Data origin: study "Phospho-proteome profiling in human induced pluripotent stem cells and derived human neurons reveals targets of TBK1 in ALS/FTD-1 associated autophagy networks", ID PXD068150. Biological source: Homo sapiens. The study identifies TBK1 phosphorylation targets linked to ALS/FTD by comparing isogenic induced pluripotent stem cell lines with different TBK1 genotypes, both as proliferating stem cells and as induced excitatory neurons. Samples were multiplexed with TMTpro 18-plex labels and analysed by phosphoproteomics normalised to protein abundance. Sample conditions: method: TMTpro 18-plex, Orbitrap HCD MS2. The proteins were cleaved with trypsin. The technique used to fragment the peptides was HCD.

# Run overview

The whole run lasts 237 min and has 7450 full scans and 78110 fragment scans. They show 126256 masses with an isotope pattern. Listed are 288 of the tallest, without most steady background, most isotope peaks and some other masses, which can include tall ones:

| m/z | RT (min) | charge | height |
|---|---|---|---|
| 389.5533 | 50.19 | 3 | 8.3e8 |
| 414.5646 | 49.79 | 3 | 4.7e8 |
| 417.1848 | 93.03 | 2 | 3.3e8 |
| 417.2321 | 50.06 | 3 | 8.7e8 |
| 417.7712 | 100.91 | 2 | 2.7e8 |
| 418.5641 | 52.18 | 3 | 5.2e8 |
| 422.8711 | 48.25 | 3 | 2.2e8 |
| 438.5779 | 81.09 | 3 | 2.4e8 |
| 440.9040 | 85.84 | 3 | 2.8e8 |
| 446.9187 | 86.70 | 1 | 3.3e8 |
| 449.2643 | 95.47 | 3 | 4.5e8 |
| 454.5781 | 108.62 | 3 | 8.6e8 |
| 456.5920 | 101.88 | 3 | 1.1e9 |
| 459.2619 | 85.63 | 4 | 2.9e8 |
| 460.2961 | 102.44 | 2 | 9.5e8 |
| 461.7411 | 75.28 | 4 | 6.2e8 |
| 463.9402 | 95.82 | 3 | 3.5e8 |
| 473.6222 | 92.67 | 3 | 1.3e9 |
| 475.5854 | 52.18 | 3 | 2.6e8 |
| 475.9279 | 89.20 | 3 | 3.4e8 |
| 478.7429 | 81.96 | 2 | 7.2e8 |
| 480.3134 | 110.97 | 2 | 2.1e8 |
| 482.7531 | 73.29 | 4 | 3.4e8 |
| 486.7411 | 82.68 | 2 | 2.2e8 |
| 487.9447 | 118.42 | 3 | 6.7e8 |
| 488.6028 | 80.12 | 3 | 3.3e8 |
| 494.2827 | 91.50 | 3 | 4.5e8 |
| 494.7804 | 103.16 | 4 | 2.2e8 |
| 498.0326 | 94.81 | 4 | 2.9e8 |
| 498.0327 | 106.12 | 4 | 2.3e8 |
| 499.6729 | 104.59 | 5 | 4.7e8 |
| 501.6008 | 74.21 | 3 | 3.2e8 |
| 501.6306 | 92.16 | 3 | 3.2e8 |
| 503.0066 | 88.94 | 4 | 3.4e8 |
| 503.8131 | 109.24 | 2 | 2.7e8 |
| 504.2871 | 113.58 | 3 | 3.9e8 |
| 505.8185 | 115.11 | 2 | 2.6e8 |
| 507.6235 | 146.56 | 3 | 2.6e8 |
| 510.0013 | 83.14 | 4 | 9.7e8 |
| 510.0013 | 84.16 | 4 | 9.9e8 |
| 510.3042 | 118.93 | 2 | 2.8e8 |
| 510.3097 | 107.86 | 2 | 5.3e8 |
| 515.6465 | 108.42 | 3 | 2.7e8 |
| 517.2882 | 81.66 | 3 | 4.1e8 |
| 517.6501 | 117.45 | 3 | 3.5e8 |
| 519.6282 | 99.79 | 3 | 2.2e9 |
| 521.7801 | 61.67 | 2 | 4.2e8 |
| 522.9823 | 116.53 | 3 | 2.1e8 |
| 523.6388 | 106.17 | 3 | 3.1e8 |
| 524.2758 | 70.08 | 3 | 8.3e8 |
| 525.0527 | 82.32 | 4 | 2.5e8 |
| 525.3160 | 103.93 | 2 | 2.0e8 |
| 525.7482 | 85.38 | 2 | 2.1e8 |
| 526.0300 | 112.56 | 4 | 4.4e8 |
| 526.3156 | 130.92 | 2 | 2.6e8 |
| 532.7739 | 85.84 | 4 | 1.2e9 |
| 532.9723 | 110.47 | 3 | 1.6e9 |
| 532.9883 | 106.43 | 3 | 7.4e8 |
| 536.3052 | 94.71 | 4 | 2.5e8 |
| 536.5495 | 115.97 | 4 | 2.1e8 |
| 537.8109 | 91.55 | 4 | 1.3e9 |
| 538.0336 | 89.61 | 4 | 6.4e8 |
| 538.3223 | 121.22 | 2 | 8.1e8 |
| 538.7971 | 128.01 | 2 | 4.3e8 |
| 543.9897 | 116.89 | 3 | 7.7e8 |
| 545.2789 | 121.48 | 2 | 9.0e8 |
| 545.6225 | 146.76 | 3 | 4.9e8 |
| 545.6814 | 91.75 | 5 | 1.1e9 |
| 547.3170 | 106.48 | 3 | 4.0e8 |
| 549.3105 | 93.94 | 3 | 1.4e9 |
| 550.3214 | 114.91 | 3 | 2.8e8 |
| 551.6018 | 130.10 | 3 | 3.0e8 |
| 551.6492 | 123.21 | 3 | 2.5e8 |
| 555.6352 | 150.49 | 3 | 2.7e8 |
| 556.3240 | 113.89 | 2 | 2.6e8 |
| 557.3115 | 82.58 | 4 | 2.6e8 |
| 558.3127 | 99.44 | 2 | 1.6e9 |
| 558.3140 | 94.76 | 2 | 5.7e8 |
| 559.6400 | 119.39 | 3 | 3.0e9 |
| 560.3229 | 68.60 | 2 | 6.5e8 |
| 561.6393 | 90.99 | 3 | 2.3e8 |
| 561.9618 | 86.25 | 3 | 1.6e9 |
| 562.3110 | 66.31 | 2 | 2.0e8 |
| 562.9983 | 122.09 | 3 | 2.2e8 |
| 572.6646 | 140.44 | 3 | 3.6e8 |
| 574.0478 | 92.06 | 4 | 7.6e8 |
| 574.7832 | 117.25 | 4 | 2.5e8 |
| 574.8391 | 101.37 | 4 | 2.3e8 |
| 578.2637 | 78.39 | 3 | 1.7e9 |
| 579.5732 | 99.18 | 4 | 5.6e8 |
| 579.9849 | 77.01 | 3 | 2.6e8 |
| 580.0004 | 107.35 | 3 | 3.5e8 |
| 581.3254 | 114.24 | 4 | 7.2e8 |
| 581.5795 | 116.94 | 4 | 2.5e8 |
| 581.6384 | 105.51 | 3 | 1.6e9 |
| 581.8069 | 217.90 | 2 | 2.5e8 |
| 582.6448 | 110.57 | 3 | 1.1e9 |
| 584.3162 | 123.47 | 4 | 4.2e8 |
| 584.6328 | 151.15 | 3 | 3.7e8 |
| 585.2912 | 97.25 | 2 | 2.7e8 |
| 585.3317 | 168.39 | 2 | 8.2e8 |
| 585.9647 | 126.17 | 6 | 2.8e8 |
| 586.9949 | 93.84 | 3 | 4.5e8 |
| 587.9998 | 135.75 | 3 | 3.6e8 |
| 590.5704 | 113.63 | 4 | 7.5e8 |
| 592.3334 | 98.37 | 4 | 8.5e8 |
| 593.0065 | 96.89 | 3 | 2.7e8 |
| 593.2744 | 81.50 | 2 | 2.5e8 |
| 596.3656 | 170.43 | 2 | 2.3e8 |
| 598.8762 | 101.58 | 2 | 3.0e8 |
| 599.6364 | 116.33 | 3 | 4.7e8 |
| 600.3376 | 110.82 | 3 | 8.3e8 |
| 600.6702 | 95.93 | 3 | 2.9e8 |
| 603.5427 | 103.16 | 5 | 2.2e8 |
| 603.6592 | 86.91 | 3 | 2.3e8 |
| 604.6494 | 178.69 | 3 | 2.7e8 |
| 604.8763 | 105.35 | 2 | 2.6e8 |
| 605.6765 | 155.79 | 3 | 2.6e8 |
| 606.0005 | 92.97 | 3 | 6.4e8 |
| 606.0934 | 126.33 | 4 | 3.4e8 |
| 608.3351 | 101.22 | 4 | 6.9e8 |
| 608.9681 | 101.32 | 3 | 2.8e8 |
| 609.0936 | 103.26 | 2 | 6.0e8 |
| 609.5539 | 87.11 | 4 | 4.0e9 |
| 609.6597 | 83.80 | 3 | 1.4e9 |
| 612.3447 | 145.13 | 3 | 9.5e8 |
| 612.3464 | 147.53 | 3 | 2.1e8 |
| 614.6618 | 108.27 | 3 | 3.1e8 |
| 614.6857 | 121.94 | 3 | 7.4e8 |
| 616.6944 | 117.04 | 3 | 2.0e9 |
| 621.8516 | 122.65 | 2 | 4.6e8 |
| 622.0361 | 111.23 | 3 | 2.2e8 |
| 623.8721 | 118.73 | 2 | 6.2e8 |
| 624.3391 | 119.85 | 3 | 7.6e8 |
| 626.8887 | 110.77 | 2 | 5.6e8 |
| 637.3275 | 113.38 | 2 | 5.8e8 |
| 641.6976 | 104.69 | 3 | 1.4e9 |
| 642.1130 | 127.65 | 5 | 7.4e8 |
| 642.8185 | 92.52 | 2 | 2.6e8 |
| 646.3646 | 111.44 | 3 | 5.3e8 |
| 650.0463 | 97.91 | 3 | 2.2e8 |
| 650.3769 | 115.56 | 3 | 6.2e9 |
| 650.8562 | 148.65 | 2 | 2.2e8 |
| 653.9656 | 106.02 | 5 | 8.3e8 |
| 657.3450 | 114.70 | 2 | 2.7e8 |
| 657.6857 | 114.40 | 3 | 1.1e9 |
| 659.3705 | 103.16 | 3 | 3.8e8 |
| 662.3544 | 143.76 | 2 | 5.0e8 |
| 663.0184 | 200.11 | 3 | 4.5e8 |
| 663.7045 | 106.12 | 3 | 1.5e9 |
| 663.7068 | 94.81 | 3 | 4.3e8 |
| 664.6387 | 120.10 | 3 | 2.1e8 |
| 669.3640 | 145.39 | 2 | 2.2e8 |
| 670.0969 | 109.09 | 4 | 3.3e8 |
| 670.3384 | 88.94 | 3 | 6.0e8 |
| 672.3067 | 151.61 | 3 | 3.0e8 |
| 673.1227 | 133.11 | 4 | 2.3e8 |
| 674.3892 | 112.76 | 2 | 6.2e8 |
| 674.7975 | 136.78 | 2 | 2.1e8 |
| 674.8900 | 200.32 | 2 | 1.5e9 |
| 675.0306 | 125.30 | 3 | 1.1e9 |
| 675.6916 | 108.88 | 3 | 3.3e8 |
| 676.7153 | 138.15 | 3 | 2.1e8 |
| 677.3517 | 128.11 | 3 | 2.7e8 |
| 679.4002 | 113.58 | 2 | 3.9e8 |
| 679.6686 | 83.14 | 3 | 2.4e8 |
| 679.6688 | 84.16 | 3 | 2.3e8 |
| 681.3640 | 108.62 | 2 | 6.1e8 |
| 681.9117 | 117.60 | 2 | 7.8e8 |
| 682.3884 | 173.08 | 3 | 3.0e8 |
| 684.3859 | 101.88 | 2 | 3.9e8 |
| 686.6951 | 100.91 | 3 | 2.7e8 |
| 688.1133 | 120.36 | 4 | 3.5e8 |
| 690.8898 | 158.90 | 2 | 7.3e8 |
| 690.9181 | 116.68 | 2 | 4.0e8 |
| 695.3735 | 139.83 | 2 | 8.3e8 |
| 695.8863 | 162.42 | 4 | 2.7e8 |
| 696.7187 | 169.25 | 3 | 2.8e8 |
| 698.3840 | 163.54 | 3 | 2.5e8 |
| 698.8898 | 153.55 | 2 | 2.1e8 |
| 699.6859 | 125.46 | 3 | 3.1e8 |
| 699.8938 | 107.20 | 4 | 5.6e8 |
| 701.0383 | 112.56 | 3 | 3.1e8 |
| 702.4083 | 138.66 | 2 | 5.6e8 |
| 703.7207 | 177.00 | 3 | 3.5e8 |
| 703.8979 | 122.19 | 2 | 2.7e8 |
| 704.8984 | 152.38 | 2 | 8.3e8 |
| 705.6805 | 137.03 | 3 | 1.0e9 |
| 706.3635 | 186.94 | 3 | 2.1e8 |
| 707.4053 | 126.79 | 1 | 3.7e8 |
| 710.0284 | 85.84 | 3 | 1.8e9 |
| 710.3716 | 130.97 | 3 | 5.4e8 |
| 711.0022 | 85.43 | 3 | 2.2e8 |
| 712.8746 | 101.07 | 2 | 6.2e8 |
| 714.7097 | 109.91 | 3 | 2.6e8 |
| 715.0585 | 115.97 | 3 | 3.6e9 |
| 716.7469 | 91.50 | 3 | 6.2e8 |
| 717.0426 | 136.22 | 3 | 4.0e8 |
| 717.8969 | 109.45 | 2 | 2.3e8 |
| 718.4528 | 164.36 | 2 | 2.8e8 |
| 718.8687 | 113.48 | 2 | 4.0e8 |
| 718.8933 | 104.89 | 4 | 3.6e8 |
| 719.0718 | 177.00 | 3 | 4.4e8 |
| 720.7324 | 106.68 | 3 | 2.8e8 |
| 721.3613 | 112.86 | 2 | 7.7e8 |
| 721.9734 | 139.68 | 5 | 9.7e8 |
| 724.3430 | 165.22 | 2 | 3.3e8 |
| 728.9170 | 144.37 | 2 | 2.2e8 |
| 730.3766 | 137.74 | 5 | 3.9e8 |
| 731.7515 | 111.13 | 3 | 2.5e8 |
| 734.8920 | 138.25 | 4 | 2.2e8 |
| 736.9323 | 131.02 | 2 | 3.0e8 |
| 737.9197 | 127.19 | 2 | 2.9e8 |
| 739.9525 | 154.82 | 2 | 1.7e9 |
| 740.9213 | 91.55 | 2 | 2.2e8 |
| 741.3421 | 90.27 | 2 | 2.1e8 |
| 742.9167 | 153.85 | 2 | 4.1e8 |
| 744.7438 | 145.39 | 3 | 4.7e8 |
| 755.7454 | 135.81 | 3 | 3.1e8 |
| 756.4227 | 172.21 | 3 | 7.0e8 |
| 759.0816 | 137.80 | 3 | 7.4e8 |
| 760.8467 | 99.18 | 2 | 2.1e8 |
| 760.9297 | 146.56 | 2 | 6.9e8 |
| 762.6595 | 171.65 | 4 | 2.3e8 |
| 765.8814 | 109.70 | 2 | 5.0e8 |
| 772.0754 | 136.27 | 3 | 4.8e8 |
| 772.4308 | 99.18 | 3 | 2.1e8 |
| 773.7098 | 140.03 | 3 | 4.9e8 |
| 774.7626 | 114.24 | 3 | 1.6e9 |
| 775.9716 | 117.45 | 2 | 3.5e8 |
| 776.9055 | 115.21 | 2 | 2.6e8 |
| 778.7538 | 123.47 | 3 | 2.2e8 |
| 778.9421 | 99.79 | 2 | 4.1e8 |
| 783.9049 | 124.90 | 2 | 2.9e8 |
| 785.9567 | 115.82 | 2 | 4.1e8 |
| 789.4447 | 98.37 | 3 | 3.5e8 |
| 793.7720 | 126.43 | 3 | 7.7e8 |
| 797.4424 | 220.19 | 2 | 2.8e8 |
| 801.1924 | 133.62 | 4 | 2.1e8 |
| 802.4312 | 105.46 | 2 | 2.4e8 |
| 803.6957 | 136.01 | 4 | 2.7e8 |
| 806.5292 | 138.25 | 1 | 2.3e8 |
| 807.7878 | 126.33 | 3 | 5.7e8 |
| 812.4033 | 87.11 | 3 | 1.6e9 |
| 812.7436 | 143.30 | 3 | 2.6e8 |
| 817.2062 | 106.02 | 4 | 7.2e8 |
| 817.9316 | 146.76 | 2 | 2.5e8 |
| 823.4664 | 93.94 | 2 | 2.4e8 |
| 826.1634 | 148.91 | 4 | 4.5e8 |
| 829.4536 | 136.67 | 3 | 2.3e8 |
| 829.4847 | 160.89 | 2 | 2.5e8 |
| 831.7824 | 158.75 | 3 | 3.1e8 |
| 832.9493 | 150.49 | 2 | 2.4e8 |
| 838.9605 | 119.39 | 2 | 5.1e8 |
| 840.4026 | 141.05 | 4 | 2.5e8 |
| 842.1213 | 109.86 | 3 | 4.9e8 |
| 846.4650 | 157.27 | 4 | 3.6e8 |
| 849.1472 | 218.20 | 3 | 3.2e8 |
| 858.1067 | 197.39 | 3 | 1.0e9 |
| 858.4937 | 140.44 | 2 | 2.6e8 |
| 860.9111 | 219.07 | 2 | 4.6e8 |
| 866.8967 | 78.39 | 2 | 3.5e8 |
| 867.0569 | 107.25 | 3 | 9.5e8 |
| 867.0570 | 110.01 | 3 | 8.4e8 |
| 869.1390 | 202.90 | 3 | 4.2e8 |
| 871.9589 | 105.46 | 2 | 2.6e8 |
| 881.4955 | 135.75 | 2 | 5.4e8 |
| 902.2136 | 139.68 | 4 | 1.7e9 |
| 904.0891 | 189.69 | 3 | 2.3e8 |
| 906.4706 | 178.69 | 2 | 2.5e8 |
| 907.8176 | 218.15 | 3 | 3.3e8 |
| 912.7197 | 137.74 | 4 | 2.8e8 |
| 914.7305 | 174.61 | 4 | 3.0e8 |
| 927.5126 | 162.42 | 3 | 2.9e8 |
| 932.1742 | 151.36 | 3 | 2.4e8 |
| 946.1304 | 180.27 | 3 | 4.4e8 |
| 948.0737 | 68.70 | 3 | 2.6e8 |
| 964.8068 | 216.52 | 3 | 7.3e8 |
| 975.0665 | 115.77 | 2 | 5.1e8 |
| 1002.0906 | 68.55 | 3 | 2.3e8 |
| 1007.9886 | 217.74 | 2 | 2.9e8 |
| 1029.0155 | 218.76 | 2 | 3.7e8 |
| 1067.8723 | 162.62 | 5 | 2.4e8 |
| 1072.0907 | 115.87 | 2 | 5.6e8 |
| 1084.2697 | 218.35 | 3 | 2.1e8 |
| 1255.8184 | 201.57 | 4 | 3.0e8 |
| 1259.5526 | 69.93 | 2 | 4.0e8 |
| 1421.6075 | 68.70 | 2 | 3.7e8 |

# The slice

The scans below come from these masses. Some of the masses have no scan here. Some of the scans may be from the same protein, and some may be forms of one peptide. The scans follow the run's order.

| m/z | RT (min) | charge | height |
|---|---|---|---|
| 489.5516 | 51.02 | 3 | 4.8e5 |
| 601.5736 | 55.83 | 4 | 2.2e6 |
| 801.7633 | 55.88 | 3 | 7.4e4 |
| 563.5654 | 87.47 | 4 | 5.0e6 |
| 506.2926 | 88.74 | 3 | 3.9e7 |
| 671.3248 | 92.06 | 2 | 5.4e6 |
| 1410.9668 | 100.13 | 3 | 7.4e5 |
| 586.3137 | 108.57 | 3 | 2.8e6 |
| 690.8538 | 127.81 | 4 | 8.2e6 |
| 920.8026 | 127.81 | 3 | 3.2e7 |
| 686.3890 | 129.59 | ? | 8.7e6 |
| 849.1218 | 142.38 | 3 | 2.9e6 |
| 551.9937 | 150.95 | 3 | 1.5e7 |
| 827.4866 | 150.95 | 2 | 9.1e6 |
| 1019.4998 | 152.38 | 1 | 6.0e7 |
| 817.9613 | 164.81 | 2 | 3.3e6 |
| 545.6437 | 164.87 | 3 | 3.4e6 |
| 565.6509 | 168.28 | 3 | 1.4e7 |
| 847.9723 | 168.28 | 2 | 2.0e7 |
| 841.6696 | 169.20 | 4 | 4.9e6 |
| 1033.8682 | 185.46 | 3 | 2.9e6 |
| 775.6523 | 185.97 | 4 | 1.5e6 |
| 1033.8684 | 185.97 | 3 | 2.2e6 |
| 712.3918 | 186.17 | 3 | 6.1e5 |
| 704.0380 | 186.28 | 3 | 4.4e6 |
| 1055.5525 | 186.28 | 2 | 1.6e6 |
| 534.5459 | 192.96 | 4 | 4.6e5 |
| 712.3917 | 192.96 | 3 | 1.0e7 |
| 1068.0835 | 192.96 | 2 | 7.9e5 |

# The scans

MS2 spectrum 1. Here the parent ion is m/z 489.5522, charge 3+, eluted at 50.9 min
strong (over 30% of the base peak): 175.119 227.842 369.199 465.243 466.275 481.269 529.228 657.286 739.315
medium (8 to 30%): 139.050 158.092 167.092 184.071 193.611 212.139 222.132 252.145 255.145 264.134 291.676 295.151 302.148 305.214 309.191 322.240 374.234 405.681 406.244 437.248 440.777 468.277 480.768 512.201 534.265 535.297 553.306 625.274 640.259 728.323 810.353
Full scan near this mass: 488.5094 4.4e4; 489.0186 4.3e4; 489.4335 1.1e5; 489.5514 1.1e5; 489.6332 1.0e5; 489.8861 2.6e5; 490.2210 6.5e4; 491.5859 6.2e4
Proposed sequence: (+304.21)-C(+57.02)C(+57.02)NAQC(+57.02)GHR
P(correct): 99%
Lower-ranked matches: none
Source protein: DNA-directed RNA polymerase III subunit RPC10 (POLR3K, Q9Y2Y1)
Assignments: y1+ 175.119, y3+ 369.199, y4+ 529.228, y5+ 657.286, y6+ 728.323, b1+ 465.243, b2+ 625.274, b3+ 739.315, b4+ 810.353, y1-NH3+ 158.092, y2-NH3+ 295.151, y4-NH3+ 512.201, y5-NH3+ 640.259, a1+ 437.248, cleaved tag 305.214

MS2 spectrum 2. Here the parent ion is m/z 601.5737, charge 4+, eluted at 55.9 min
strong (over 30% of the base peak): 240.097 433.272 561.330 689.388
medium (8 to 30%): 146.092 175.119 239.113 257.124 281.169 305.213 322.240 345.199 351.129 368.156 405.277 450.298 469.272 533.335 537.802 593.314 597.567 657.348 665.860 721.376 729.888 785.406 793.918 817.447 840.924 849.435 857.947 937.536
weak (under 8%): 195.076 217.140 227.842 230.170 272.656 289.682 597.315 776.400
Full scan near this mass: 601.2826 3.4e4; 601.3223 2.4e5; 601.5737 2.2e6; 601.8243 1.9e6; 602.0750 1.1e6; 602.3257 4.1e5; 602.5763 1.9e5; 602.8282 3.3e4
Proposed sequence: (+304.21)-QQQQQQQQHSENK(+304.21)R
P(correct): 99%
Lower-ranked matches: none
Source protein: ATP-dependent RNA helicase DHX29 (DHX29, Q7Z478)
Assignments: y1+ 175.119, y5+ 937.536, y5++ 469.272, y6++ 537.802, y8++ 665.860, y9++ 729.888, y10++ 793.918, y11++ 857.947, b1+ 433.272, b2+ 561.330, b3+ 689.388, b4+ 817.447, y7-NH3++ 593.314, y8-NH3++ 657.348, y9-NH3++ 721.376, y10-NH3++ 785.406, y11-NH3++ 849.435, a1+ 405.277, a2+ 533.335, prec-NH3++++ 597.315, internal QQ 257.124, cleaved tag 305.213, prec-NH3++++ 13C 597.567

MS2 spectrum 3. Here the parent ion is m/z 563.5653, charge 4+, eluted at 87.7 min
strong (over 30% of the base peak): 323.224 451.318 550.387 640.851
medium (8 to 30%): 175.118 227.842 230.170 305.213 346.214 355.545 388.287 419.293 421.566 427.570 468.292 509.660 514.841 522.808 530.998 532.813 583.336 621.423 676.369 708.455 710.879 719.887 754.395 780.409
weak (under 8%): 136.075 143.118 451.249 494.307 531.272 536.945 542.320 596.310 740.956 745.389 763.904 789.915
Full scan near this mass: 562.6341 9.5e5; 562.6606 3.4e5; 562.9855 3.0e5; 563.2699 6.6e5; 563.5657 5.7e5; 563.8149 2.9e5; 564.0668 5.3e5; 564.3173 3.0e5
Proposed sequence: unidentified

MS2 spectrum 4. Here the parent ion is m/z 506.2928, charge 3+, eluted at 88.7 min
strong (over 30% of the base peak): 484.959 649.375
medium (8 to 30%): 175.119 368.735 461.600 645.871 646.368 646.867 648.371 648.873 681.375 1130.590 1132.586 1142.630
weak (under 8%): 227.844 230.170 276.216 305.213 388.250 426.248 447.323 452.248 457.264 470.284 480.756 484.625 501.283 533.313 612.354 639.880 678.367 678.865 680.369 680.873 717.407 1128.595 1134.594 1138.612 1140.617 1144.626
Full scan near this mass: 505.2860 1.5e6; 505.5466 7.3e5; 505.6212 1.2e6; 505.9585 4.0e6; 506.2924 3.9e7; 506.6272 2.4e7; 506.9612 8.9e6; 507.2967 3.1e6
Proposed sequence: (+304.21)-M(+15.99)LTDK(+304.21)ER
P(correct): 99%
Lower-ranked matches: none
Source protein: Lamin-B1 (LMNB1, P20700)
Assignments: y1+ 175.119, y3++ 368.735, y4++ 426.248, y6++ 533.313, b1+ 452.248, b3-H2O+ 648.371, b4-CH4SO+ 717.407, prec-CH4SO+++ 484.959, cleaved tag 305.213

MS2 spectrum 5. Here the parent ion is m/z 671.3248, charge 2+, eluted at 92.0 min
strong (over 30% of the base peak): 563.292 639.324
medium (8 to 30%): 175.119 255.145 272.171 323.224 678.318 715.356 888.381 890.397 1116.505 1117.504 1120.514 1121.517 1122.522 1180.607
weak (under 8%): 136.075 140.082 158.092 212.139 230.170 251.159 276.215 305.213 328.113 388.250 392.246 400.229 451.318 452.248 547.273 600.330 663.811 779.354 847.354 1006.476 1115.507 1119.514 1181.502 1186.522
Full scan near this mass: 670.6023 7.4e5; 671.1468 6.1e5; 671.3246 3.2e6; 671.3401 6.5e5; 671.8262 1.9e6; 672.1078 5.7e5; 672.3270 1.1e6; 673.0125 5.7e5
Proposed sequence: (+304.21)-M(+15.99)PDDYGAPR
P(correct): 99%
Lower-ranked matches: none
Source protein: rRNA-processing protein FCF1 homolog (FCF1, Q9Y324)
Assignments: y1+ 175.119, y2+ 272.171, y4+ 400.229, y5+ 563.292, y6+ 678.318, y8+ 890.397, b1+ 452.248, b4+ 779.354, y1-NH3+ 158.092, y2-NH3+ 255.145, b3-CH4SO+ 600.330, b4-CH4SO+ 715.356, b7-CH4SO+ 1006.476, prec-CH4SO++ 639.324, internal PDD 328.113, imm Y 136.075, cleaved tag 305.213

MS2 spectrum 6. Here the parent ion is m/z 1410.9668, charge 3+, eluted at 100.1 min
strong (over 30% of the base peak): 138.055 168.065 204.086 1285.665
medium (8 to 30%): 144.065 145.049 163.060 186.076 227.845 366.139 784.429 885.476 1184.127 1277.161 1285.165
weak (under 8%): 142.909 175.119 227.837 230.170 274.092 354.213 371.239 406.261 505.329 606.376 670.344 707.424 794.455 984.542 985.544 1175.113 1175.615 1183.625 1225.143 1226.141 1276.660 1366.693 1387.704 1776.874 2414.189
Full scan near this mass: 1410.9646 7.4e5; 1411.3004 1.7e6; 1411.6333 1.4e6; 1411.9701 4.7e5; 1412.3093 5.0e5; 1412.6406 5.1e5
Proposed sequence: (+304.21)-TVTTSGTTN(+1864.63)NTVTPTSQPVR
P(correct): 90%
Lower-ranked matches: none
Source protein: Sialomucin core protein 24 (CD164, Q04900)
Assignments: y1+ 175.119, y3+ 371.239, y7+ 784.429, y8+ 885.476, y9+ 984.542, b1+ 406.261, b2+ 505.329, b3+ 606.376, b4+ 707.424, b5+ 794.455, y3-NH3+ 354.213, y6-NH3+ 670.344, oxonium HexNAc fragment 138.055, oxonium HexNAc fragment 144.065, oxonium HexNAc-2H2O 168.065, oxonium HexNAc-H2O 186.076, oxonium HexNAc 204.086, oxonium HexHexNAc 366.139, Y0++ 1183.625, Y1++ 1285.165, y9+ 13C 985.544

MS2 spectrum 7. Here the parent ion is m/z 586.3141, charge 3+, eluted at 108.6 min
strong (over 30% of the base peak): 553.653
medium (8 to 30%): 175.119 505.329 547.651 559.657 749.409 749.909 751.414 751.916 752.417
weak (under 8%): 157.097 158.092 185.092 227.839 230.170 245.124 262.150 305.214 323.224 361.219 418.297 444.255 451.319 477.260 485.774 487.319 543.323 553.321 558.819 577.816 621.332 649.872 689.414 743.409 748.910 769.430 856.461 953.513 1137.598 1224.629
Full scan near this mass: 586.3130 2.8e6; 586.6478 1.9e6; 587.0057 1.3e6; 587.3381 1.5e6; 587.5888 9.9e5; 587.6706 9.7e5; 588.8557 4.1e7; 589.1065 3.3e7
Proposed sequence: (+304.21)-LSPSPSSRVT(+79.97)VSR
P(correct): 95%
Lower-ranked matches: none
Source protein: Lamin-B1 (LMNB1, P20700) (or a close relative)
Assignments: y1+ 175.119, y2+ 262.150, y3+ 361.219, b1+ 418.297, b2+ 505.329, b4+ 689.414, b8++ 558.819, y1-NH3+ 158.092, y2-NH3+ 245.124, y4-H3PO4+ 444.255, y5-H3PO4+ 543.323, y9-H3PO4++ 485.774, y11-H3PO4++ 577.816, y12-H3PO4++ 621.332, b2-H2O+ 487.319, b10-H3PO4++ 649.872, prec-H3PO4+++ 553.653, internal SP-CO 157.097, internal SP 185.092, cleaved tag 305.214

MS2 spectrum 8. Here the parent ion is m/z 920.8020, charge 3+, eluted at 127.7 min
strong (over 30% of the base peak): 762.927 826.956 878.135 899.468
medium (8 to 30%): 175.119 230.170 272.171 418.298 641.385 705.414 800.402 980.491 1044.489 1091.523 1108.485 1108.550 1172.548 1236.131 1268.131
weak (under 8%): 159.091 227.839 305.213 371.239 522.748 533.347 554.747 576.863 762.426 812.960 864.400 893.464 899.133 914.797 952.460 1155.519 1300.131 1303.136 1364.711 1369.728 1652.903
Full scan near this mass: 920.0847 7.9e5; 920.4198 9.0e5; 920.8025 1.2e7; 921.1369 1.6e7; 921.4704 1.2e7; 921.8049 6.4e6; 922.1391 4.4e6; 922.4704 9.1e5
Proposed sequence: (+304.21)-LK(+304.21)NTSEQDQPM(+15.99)GGWEM(+15.99)IR
P(correct): 99%
Lower-ranked matches: none
Source protein: Lamin-B1 (LMNB1, P20700)
Assignments: y1+ 175.119, y7+ 864.400, y9+ 1108.485, y9++ 554.747, b1+ 418.298, b4++ 533.347, b5++ 576.863, b6++ 641.385, b7++ 705.414, b8++ 762.927, b9+ 1652.903, b9++ 826.956, y3-CH4SO+ 371.239, y7-CH4SO+ 800.402, y9-CH4SO+ 1044.489, y9-CH4SO++ 522.748, y10-CH4SO+ 1172.548, prec-CH4SO+++ 899.468, prec-H2O+++ 914.797, imm W 159.091, cleaved tag 305.213

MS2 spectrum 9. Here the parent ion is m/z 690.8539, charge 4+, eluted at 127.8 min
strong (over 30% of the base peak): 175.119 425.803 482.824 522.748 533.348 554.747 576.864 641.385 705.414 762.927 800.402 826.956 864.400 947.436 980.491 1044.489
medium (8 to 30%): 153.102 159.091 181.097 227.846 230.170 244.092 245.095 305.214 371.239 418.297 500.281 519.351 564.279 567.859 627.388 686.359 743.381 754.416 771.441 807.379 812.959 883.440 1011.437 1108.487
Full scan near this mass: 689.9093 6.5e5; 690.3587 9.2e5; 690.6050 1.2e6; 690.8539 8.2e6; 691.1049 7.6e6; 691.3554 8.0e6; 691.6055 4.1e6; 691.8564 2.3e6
Same neutral mass as scan 8, at another charge and at about the same time. Shared peaks include that scan's b6++, b7++, b8++, b9++, y1+, y7+, y9+ and y9++.
Proposed sequence: (+304.21)-LK(+304.21)NTSEQDQPM(+15.99)GGWEM(+15.99)IR
P(correct): 99%
Lower-ranked matches: none
Source protein: Lamin-B1 (LMNB1, P20700)
Assignments: y1+ 175.119, y4+ 564.279, y6+ 807.379, y7+ 864.400, y8+ 1011.437, y9+ 1108.487, y9++ 554.747, b1+ 418.297, b2++ 425.803, b3++ 482.824, b4++ 533.348, b5++ 576.864, b6++ 641.385, b7++ 705.414, b8++ 762.927, b9++ 826.956, y3-CH4SO+ 371.239, y4-CH4SO+ 500.281, y5-CH4SO+ 686.359, y6-CH4SO+ 743.381, y7-CH4SO+ 800.402, y8-CH4SO+ 947.436, y9-CH4SO+ 1044.489, y9-CH4SO++ 522.748, b5-H2O++ 567.859, b8-NH3++ 754.416, internal QD 244.092, internal PM(+15.99) 245.095, imm W 159.091, cleaved tag 305.214

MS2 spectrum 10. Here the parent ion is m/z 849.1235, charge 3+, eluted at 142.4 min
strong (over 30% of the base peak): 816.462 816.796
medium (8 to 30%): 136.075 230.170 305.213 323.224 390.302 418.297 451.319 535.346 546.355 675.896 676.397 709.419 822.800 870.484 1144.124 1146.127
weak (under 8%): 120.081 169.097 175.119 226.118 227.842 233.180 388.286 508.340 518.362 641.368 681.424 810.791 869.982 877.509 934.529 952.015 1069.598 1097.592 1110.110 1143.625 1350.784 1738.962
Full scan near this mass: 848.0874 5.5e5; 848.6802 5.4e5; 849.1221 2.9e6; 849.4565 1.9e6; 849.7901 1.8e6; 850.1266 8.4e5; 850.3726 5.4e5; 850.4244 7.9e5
Proposed sequence: (+304.21)-LQYPAGYPS(+79.97)DK(+304.21)EGK(+304.21)
P(correct): 99%
Lower-ranked matches: none
Source protein: E3 ubiquitin-protein ligase UHRF2 (UHRF2, Q96PU4)
Assignments: y1+ 451.319, y2+ 508.340, y4++ 535.346, b1+ 418.297, b2+ 546.355, b3+ 709.419, b5+ 877.509, b6+ 934.529, b7+ 1097.592, y7-H3PO4+ 1350.784, y7-H3PO4++ 675.896, y11-H3PO4+ 1738.962, y11-H3PO4++ 869.982, a1+ 390.302, a2+ 518.362, a3+ 681.424, a7+ 1069.598, prec-H3PO4+++ 816.462, internal PA 169.097, internal PAG 226.118, imm Y 136.075, cleaved tag 305.213, y7-H3PO4++ 13C 676.397, y11-H3PO4++ 13C 870.484

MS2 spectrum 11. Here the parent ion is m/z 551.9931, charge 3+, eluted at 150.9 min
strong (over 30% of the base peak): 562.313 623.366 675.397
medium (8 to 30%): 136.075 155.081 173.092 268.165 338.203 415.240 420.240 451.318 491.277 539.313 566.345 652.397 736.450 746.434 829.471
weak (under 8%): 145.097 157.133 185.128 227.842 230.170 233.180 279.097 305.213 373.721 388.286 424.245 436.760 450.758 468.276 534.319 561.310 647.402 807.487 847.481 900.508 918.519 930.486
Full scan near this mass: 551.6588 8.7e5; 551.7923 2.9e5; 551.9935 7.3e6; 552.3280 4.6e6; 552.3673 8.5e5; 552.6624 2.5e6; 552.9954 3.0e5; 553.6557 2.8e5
Proposed sequence: (+304.21)-DAALATALGDK(+304.21)
P(correct): 99%
Lower-ranked matches: none
Source protein: Lamin-B1 (LMNB1, P20700)
Assignments: y1+ 451.318, y2+ 566.345, y3+ 623.366, y4+ 736.450, y5+ 807.487, b1+ 420.240, b2+ 491.277, b3+ 562.313, b4+ 675.397, b5+ 746.434, b6+ 847.481, b7+ 918.519, b6-H2O+ 829.471, b7-H2O+ 900.508, a3+ 534.319, a4+ 647.402, internal AT-CO 145.097, internal AT-H2O 155.081, internal AL-CO 157.133, internal AT 173.092, internal AL 185.128, cleaved tag 305.213

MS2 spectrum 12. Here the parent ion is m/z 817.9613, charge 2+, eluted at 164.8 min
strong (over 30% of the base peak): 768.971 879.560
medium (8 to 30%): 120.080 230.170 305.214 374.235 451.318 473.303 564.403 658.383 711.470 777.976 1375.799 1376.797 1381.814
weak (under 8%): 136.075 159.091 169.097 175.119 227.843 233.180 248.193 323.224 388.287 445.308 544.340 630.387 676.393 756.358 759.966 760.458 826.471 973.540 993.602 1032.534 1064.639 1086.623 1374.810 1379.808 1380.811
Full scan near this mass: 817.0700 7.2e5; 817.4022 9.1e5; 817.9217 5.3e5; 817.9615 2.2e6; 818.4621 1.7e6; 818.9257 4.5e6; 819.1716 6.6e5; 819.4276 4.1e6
Proposed sequence: (+304.21)-S(+79.97)VANPAFLK(+304.21)
P(correct): 99%
Lower-ranked matches: none
Source protein: Nuclear pore complex protein Nup88 (NUP88, Q99567)
Assignments: y1+ 451.318, y2+ 564.403, y3+ 711.470, y5+ 879.560, y6+ 993.602, y7+ 1064.639, b4+ 756.358, b2-H3PO4+ 473.303, b3-H3PO4+ 544.340, b4-H3PO4+ 658.383, b6-H3PO4+ 826.471, b7-H3PO4+ 973.540, b8-H3PO4+ 1086.623, prec-H3PO4++ 768.971, internal PA 169.097, imm F 120.080, cleaved tag 305.214

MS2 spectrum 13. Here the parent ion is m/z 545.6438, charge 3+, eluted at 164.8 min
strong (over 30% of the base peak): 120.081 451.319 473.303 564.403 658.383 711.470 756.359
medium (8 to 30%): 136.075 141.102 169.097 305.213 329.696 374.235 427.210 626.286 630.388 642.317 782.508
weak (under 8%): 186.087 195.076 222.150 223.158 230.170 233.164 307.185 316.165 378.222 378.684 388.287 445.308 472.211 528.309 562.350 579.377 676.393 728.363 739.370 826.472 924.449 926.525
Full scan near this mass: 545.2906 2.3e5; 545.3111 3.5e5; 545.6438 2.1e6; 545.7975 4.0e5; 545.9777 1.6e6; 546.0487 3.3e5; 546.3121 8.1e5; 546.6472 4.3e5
The same neutral mass as scan 12, in a different charge state and at about the same time. The peaks in common include scan 12's b4+, y1+, y2+ and y3+.
Proposed sequence: (+304.21)-S(+79.97)VANPAFLK(+304.21)
P(correct): 99%
Lower-ranked matches: none
Source protein: Nuclear pore complex protein Nup88 (NUP88, Q99567)
Assignments: y1+ 451.319, y2+ 564.403, y3+ 711.470, y4+ 782.508, b1+ 472.211, b3+ 642.317, b4+ 756.359, b6+ 924.449, b2-H3PO4+ 473.303, b4-H3PO4+ 658.383, b6-H3PO4+ 826.472, a4+ 728.363, internal PA-CO 141.102, internal PA 169.097, internal AN 186.087, internal PAF 316.165, imm F 120.081, cleaved tag 305.213

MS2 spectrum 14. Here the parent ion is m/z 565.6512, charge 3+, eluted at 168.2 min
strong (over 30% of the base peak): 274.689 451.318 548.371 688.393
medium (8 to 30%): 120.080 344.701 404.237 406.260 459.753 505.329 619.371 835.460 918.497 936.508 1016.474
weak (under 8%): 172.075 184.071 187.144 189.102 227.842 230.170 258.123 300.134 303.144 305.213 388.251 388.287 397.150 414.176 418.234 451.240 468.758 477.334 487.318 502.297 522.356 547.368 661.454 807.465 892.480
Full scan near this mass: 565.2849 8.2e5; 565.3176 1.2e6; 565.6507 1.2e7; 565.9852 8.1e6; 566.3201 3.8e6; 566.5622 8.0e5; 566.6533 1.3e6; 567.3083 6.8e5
Proposed sequence: (+304.21)-TVNS(+79.97)FTIPK(+304.21)
P(correct): 99%
Lower-ranked matches: none
Source protein: Thyroid transcription factor 1-associated protein 26 (CCDC59, Q9P031)
Assignments: y1+ 451.318, y2+ 548.371, y2++ 274.689, y3+ 661.454, b1+ 406.260, b2+ 505.329, b3+ 619.371, b2-H2O+ 487.318, b4-H3PO4+ 688.393, b5-H3PO4+ 835.460, b6-H3PO4+ 936.508, b6-H2O+ 1016.474, a2+ 477.334, imm F 120.080, cleaved tag 305.213

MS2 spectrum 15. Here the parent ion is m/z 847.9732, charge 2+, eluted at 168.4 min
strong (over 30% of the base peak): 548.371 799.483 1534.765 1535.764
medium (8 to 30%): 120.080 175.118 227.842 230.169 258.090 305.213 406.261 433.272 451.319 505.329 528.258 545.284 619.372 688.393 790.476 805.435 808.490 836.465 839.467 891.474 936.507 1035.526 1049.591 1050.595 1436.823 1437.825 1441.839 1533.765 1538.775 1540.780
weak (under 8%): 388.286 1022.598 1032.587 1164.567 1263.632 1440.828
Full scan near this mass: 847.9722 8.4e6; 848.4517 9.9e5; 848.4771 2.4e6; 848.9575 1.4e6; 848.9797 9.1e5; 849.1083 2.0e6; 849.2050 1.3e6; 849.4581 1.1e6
Same neutral mass as scan 14, in a different charge state and at about the same time. Recurring here: that scan's b1+, b2+, b3+, y1+ and y2+.
Proposed sequence: (+304.21)-TVNS(+79.97)FTIPK(+304.21)
P(correct): 80%
Lower-ranked matches: (+304.21)-TVNSFT(+79.97)IPK(+304.21) [20%]
Source protein: Thyroid transcription factor 1-associated protein 26 (CCDC59, Q9P031)
Assignments (first sequence): y1+ 451.319, y2+ 548.371, b1+ 406.261, b2+ 505.329, b3+ 619.372, b4-H3PO4+ 688.393, b6-H3PO4+ 936.507, b7-H3PO4+ 1049.591, imm F 120.080, cleaved tag 305.213
Probably mixed in: (+304.21)-QVETELFPC(+57.02)LR/2 at m/z 848.45, with y1+ 175.118, y4+ 545.284, y6+ 805.435, b5+ 891.474, y8+ 1035.526, y9+ 1164.567, y10+ 1263.632

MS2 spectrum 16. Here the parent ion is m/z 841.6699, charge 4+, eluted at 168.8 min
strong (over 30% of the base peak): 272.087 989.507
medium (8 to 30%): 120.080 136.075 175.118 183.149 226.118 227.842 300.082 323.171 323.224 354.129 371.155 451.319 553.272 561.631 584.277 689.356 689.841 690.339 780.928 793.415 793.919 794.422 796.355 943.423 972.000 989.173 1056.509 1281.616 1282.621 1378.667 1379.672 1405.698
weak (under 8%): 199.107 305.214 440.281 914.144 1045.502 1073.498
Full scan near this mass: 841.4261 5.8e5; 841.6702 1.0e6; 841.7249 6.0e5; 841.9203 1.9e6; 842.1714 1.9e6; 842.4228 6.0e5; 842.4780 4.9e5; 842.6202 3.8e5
Proposed sequence: unassigned

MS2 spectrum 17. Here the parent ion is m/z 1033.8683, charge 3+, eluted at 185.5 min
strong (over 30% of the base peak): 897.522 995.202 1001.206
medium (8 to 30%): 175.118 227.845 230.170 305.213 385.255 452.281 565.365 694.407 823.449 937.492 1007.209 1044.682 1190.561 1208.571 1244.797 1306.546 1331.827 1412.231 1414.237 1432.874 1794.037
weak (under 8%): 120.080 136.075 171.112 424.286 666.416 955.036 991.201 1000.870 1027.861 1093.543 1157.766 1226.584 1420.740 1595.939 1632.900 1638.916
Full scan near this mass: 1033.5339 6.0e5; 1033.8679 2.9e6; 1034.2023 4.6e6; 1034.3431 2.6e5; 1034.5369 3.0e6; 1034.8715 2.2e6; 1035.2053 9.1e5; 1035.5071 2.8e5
Proposed sequence: (+304.21)-FLEENSS(+79.97)DPTYTSSLGGK(+304.21)IPIR
P(correct): 55%
Lower-ranked matches: (+304.21)-FLEENS(+79.97)SDPTYTSSLGGK(+304.21)IPIR [45%]
Source protein: Ephrin type-B receptor 4 (EPHB4, P54760)
Assignments (first sequence): y1+ 175.118, y3+ 385.255, y7+ 1044.682, y8+ 1157.766, y9+ 1244.797, y10+ 1331.827, y10++ 666.416, y11+ 1432.874, y12+ 1595.939, y14+ 1794.037, y14++ 897.522, y15++ 955.036, b1+ 452.281, b2+ 565.365, b3+ 694.407, b4+ 823.449, b5+ 937.492, b8+ 1306.546, b7-H3PO4+ 1093.543, b8-H3PO4+ 1208.571, b21-H3PO4++ 1414.237, a1+ 424.286, prec-H3PO4+++ 1001.206, prec-H2O+++ 1027.861, internal LG 171.112, imm F 120.080, imm Y 136.075, cleaved tag 305.213

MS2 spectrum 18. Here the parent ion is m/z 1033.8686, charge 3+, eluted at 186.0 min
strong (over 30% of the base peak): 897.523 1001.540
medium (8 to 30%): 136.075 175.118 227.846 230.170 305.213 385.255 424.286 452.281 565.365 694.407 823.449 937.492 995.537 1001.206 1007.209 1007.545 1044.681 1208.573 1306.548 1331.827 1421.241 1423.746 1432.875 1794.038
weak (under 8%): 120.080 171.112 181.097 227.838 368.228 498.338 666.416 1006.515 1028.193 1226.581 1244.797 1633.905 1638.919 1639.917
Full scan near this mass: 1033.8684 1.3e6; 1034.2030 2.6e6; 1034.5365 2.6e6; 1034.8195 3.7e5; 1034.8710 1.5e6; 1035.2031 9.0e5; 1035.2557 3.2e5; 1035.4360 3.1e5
Proposed sequence: (+304.21)-FLEENS(+79.97)SDPTYTSSLGGK(+304.21)IPIR
P(correct): 75%
Lower-ranked matches: (+304.21)-FLEENSS(+79.97)DPTYTSSLGGK(+304.21)IPIR [20%]
Source protein: Ephrin type-B receptor 4 (EPHB4, P54760)
Assignments (first sequence): y1+ 175.118, y3+ 385.255, y4+ 498.338, y7+ 1044.681, y9+ 1244.797, y10+ 1331.827, y10++ 666.416, y11+ 1432.875, y14+ 1794.038, y14++ 897.523, b1+ 452.281, b2+ 565.365, b3+ 694.407, b4+ 823.449, b5+ 937.492, b8+ 1306.548, y3-NH3+ 368.228, b6-H3PO4+ 1006.515, b8-H3PO4+ 1208.573, a1+ 424.286, prec-H3PO4+++ 1001.206, prec-NH3+++ 1028.193, internal LG 171.112, imm F 120.080, imm Y 136.075, cleaved tag 305.213, prec-H3PO4+++ 13C 1001.540

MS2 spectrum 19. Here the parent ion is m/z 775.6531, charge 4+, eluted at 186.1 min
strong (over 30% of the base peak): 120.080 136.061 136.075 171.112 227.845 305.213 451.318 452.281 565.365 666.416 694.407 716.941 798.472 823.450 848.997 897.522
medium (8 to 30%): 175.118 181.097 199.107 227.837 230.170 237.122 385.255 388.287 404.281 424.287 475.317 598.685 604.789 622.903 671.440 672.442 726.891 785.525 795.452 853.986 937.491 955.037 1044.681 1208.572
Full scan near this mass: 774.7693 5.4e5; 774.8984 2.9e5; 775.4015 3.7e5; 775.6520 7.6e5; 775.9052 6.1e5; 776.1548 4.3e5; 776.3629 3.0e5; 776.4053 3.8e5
Proposed sequence: (+304.21)-FLEENSS(+79.97)DPTYTSSLGGK(+304.21)IPIR
P(correct): 50%
Lower-ranked matches: (+304.21)-FLEENS(+79.97)SDPTYTSSLGGK(+304.21)IPIR [50%]
Source protein: Ephrin type-B receptor 4 (EPHB4, P54760)
Assignments (first sequence): y1+ 175.118, y3+ 385.255, y7+ 1044.681, y9++ 622.903, y10++ 666.416, y11++ 716.941, y12++ 798.472, y13++ 848.997, y14++ 897.522, y14+++ 598.685, y15++ 955.037, b1+ 452.281, b2+ 565.365, b3+ 694.407, b4+ 823.450, b5+ 937.491, b8-H3PO4+ 1208.572, a1+ 424.287, a4+ 795.452, internal LG 171.112, internal PT-H2O 181.097, internal PT 199.107, imm F 120.080, imm Y 136.075, cleaved tag 305.213

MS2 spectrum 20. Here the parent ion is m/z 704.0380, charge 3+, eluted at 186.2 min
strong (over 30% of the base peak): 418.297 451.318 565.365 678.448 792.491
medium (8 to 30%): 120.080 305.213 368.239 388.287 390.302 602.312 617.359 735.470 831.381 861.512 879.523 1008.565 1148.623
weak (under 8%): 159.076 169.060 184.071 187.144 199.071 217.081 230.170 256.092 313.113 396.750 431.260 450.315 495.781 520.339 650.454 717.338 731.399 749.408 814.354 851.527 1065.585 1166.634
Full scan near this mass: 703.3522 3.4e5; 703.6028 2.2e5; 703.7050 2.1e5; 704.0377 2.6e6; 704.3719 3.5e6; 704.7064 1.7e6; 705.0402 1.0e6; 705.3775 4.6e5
Proposed sequence: (+304.21)-IFLGGSEGTLNDC(+47.98)K(+304.21)
P(correct): 90%
Lower-ranked matches: none
Source protein: E3 ubiquitin-protein ligase UHRF2 (UHRF2, Q96PU4)
Assignments: y1+ 451.318, y2+ 602.312, y3+ 717.338, y4+ 831.381, b1+ 418.297, b2+ 565.365, b3+ 678.448, b4+ 735.470, b5+ 792.491, b6+ 879.523, b7+ 1008.565, b8+ 1065.585, b9+ 1166.634, y4-NH3+ 814.354, b6-H2O+ 861.512, b9-H2O+ 1148.623, a1+ 390.302, a3+ 650.454, a6+ 851.527, internal GT 159.076, internal SE-H2O 199.071, internal SE 217.081, imm F 120.080, cleaved tag 305.213

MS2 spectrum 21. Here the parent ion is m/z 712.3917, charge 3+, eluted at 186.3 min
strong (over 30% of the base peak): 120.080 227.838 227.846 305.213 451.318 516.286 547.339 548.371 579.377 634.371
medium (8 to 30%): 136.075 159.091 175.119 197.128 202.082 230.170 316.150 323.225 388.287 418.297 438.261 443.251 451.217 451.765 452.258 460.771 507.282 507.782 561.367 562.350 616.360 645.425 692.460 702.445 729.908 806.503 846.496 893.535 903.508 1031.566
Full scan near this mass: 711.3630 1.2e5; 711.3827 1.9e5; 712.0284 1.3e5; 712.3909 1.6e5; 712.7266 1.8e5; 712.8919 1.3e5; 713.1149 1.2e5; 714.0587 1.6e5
Proposed sequence: (+304.21)-IESLS(+79.97)SQLSNLQK(+304.21)
P(correct): 65%
Lower-ranked matches: (+304.21)-IESLSS(+79.97)QLSNLQK(+304.21) [35%]
Source protein: Lamin-B1 (LMNB1, P20700)
Assignments (first sequence): y1+ 451.318, y2+ 579.377, y3+ 692.460, y4+ 806.503, y5+ 893.535, b1+ 418.297, b2+ 547.339, b3+ 634.371, y2-H2O+ 561.367, y2-NH3+ 562.350, b3-H2O+ 616.360, b6-H3PO4+ 903.508, b7-H3PO4+ 1031.566, internal SN 202.082, cleaved tag 305.213

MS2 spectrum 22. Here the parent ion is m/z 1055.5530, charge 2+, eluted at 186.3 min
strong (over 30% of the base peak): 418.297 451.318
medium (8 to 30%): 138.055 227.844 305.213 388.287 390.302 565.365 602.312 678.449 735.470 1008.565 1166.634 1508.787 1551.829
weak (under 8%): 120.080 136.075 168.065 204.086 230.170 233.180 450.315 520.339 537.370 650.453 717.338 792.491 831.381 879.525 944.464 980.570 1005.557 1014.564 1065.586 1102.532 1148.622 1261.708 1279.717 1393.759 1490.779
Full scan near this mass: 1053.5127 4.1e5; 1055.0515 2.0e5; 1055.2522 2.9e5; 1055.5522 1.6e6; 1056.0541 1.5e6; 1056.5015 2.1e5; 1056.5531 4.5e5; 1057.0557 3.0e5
The same neutral mass as scan 20, at another charge and at about the same time. The peaks in common include that scan's b6+, b7+, b8+, b9+, y1+, y2+, y3+ and y4+.
Proposed sequence: (+304.21)-IFLGGSEGTLNDC(+47.98)K(+304.21)
P(correct): 90%
Lower-ranked matches: none
Source protein: E3 ubiquitin-protein ligase UHRF2 (UHRF2, Q96PU4)
Assignments: y1+ 451.318, y2+ 602.312, y3+ 717.338, y4+ 831.381, y5+ 944.464, y7+ 1102.532, b1+ 418.297, b2+ 565.365, b3+ 678.449, b4+ 735.470, b5+ 792.491, b6+ 879.525, b7+ 1008.565, b8+ 1065.586, b9+ 1166.634, b10+ 1279.717, b11+ 1393.759, b12+ 1508.787, b9-H2O+ 1148.622, b10-H2O+ 1261.708, b12-H2O+ 1490.779, a1+ 390.302, a2+ 537.370, a3+ 650.453, a7+ 980.570, imm F 120.080, cleaved tag 305.213

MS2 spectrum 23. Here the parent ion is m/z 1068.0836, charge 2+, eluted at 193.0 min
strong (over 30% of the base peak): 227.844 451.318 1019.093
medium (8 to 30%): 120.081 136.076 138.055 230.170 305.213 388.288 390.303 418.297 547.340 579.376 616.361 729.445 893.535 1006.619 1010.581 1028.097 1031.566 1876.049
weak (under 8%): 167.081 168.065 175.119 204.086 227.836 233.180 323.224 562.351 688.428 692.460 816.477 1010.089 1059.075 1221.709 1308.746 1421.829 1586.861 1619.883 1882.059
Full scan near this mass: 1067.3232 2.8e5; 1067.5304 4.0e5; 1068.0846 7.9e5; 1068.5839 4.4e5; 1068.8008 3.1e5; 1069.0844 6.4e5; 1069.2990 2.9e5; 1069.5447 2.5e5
Proposed sequence: (+304.21)-IES(+79.97)LSSQLSNLQK(+304.21)
P(correct): 98%
Lower-ranked matches: none
Source protein: Lamin-B1 (LMNB1, P20700)
Assignments: y1+ 451.318, y2+ 579.376, y3+ 692.460, y5+ 893.535, y6+ 1006.619, y8+ 1221.709, y9+ 1308.746, y10+ 1421.829, b1+ 418.297, b2+ 547.340, y2-NH3+ 562.351, y12-H3PO4+ 1619.883, b3-H3PO4+ 616.361, b4-H3PO4+ 729.445, b5-H3PO4+ 816.477, b7-H3PO4+ 1031.566, b12-H3PO4+ 1586.861, a1+ 390.303, prec-H3PO4++ 1019.093, prec-H2O++ 1059.075, cleaved tag 305.213

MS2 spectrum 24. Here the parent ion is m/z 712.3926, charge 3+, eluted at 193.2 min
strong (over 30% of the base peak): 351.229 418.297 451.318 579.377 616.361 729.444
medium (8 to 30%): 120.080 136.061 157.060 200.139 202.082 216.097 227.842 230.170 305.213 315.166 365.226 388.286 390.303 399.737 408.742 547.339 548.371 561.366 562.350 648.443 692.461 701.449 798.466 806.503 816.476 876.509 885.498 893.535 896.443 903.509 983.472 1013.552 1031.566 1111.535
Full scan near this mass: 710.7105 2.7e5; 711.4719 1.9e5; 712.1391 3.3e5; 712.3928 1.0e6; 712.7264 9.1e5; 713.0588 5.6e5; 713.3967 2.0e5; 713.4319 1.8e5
Same neutral mass as scan 23, at another charge and at about the same time. Shared peaks include scan 23's b1+, b2+, y1+, y2+, y3+ and y5+.
Proposed sequence: (+304.21)-IES(+79.97)LSSQLSNLQK(+304.21)
P(correct): 99%
Lower-ranked matches: none
Source protein: Lamin-B1 (LMNB1, P20700)
Assignments: y1+ 451.318, y2+ 579.377, y3+ 692.461, y4+ 806.503, y5+ 893.535, b1+ 418.297, b2+ 547.339, y2-H2O+ 561.366, y2-NH3+ 562.350, y5-NH3+ 876.509, b3-H3PO4+ 616.361, b4-H3PO4+ 729.444, b5-H3PO4+ 816.476, b5-H2O+ 896.443, b6-H3PO4+ 903.509, b6-H2O+ 983.472, b7-H3PO4+ 1031.566, b7-H2O+ 1111.535, a1+ 390.303, internal SN 202.082, internal SQ 216.097, internal LSN 315.166, cleaved tag 305.213

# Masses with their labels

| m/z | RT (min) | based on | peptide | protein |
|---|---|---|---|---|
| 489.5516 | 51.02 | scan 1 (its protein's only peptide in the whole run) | (+304.21)-C(+57.02)C(+57.02)NAQC(+57.02)GHR | POLR3K (rests on one peptide) |
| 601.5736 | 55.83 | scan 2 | (+304.21)-QQQQQQQQHSENK(+304.21)R | DHX29 |
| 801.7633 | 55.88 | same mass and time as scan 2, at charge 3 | (+304.21)-QQQQQQQQHSENK(+304.21)R | DHX29 |
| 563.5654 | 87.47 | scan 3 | not assigned | - |
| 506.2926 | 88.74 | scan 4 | (+304.21)-M(+15.99)LTDK(+304.21)ER | LMNB1 |
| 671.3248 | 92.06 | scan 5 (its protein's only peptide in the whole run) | (+304.21)-M(+15.99)PDDYGAPR | FCF1 (rests on one peptide) |
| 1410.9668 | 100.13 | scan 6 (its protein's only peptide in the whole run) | (+304.21)-TVTTSGTTN(+1864.63)NTVTPTSQPVR | CD164 (rests on one peptide) |
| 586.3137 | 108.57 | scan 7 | (+304.21)-LSPSPSSRVT(+79.97)VSR | LMNB1 (or a close relative) |
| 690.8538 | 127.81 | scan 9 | (+304.21)-LK(+304.21)NTSEQDQPM(+15.99)GGWEM(+15.99)IR | LMNB1 |
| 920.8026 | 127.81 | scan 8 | (+304.21)-LK(+304.21)NTSEQDQPM(+15.99)GGWEM(+15.99)IR | LMNB1 |
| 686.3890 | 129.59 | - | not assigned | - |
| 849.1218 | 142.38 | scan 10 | (+304.21)-LQYPAGYPS(+79.97)DK(+304.21)EGK(+304.21) | UHRF2 |
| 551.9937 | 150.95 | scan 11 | (+304.21)-DAALATALGDK(+304.21) | LMNB1 |
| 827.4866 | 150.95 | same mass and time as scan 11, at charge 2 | (+304.21)-DAALATALGDK(+304.21) | LMNB1 |
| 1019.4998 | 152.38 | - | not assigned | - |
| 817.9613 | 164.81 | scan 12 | (+304.21)-S(+79.97)VANPAFLK(+304.21) | NUP88 |
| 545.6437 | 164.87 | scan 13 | (+304.21)-S(+79.97)VANPAFLK(+304.21) | NUP88 |
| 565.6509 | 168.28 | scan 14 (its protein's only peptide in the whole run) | (+304.21)-TVNS(+79.97)FTIPK(+304.21) | CCDC59 (rests on one peptide) |
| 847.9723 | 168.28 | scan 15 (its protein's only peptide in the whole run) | (+304.21)-TVNS(+79.97)FTIPK(+304.21) (site uncertain) | CCDC59 (rests on one peptide) |
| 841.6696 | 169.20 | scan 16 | not assigned | - |
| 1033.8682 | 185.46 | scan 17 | (+304.21)-FLEENSS(+79.97)DPTYTSSLGGK(+304.21)IPIR (site uncertain) | EPHB4 |
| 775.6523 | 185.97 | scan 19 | (+304.21)-FLEENSS(+79.97)DPTYTSSLGGK(+304.21)IPIR (site uncertain) | EPHB4 |
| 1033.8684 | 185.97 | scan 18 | (+304.21)-FLEENS(+79.97)SDPTYTSSLGGK(+304.21)IPIR (site uncertain) | EPHB4 |
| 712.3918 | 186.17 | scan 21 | (+304.21)-IESLS(+79.97)SQLSNLQK(+304.21) (site uncertain) | LMNB1 |
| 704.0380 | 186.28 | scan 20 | (+304.21)-IFLGGSEGTLNDC(+47.98)K(+304.21) | UHRF2 |
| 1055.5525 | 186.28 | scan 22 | (+304.21)-IFLGGSEGTLNDC(+47.98)K(+304.21) | UHRF2 |
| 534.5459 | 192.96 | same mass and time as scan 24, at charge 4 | (+304.21)-IES(+79.97)LSSQLSNLQK(+304.21) | LMNB1 |
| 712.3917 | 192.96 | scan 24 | (+304.21)-IES(+79.97)LSSQLSNLQK(+304.21) | LMNB1 |
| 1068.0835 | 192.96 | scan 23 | (+304.21)-IES(+79.97)LSSQLSNLQK(+304.21) | LMNB1 |

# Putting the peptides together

- Scans 4, 7, 8, 9, 11, 21, 23 and 24: 5 peptides of Lamin-B1 (LMNB1, P20700). These scans cover residues 146-156, 300-312, 338-344, 390-402 and 456-473 of its 586 residues. 1 of the peptides could also come from a close relative.
- Scans 10, 20 and 22: 2 peptides of E3 ubiquitin-protein ligase UHRF2 (UHRF2, Q96PU4). These scans cover residues 285-298 and 635-648 of its 802 residues.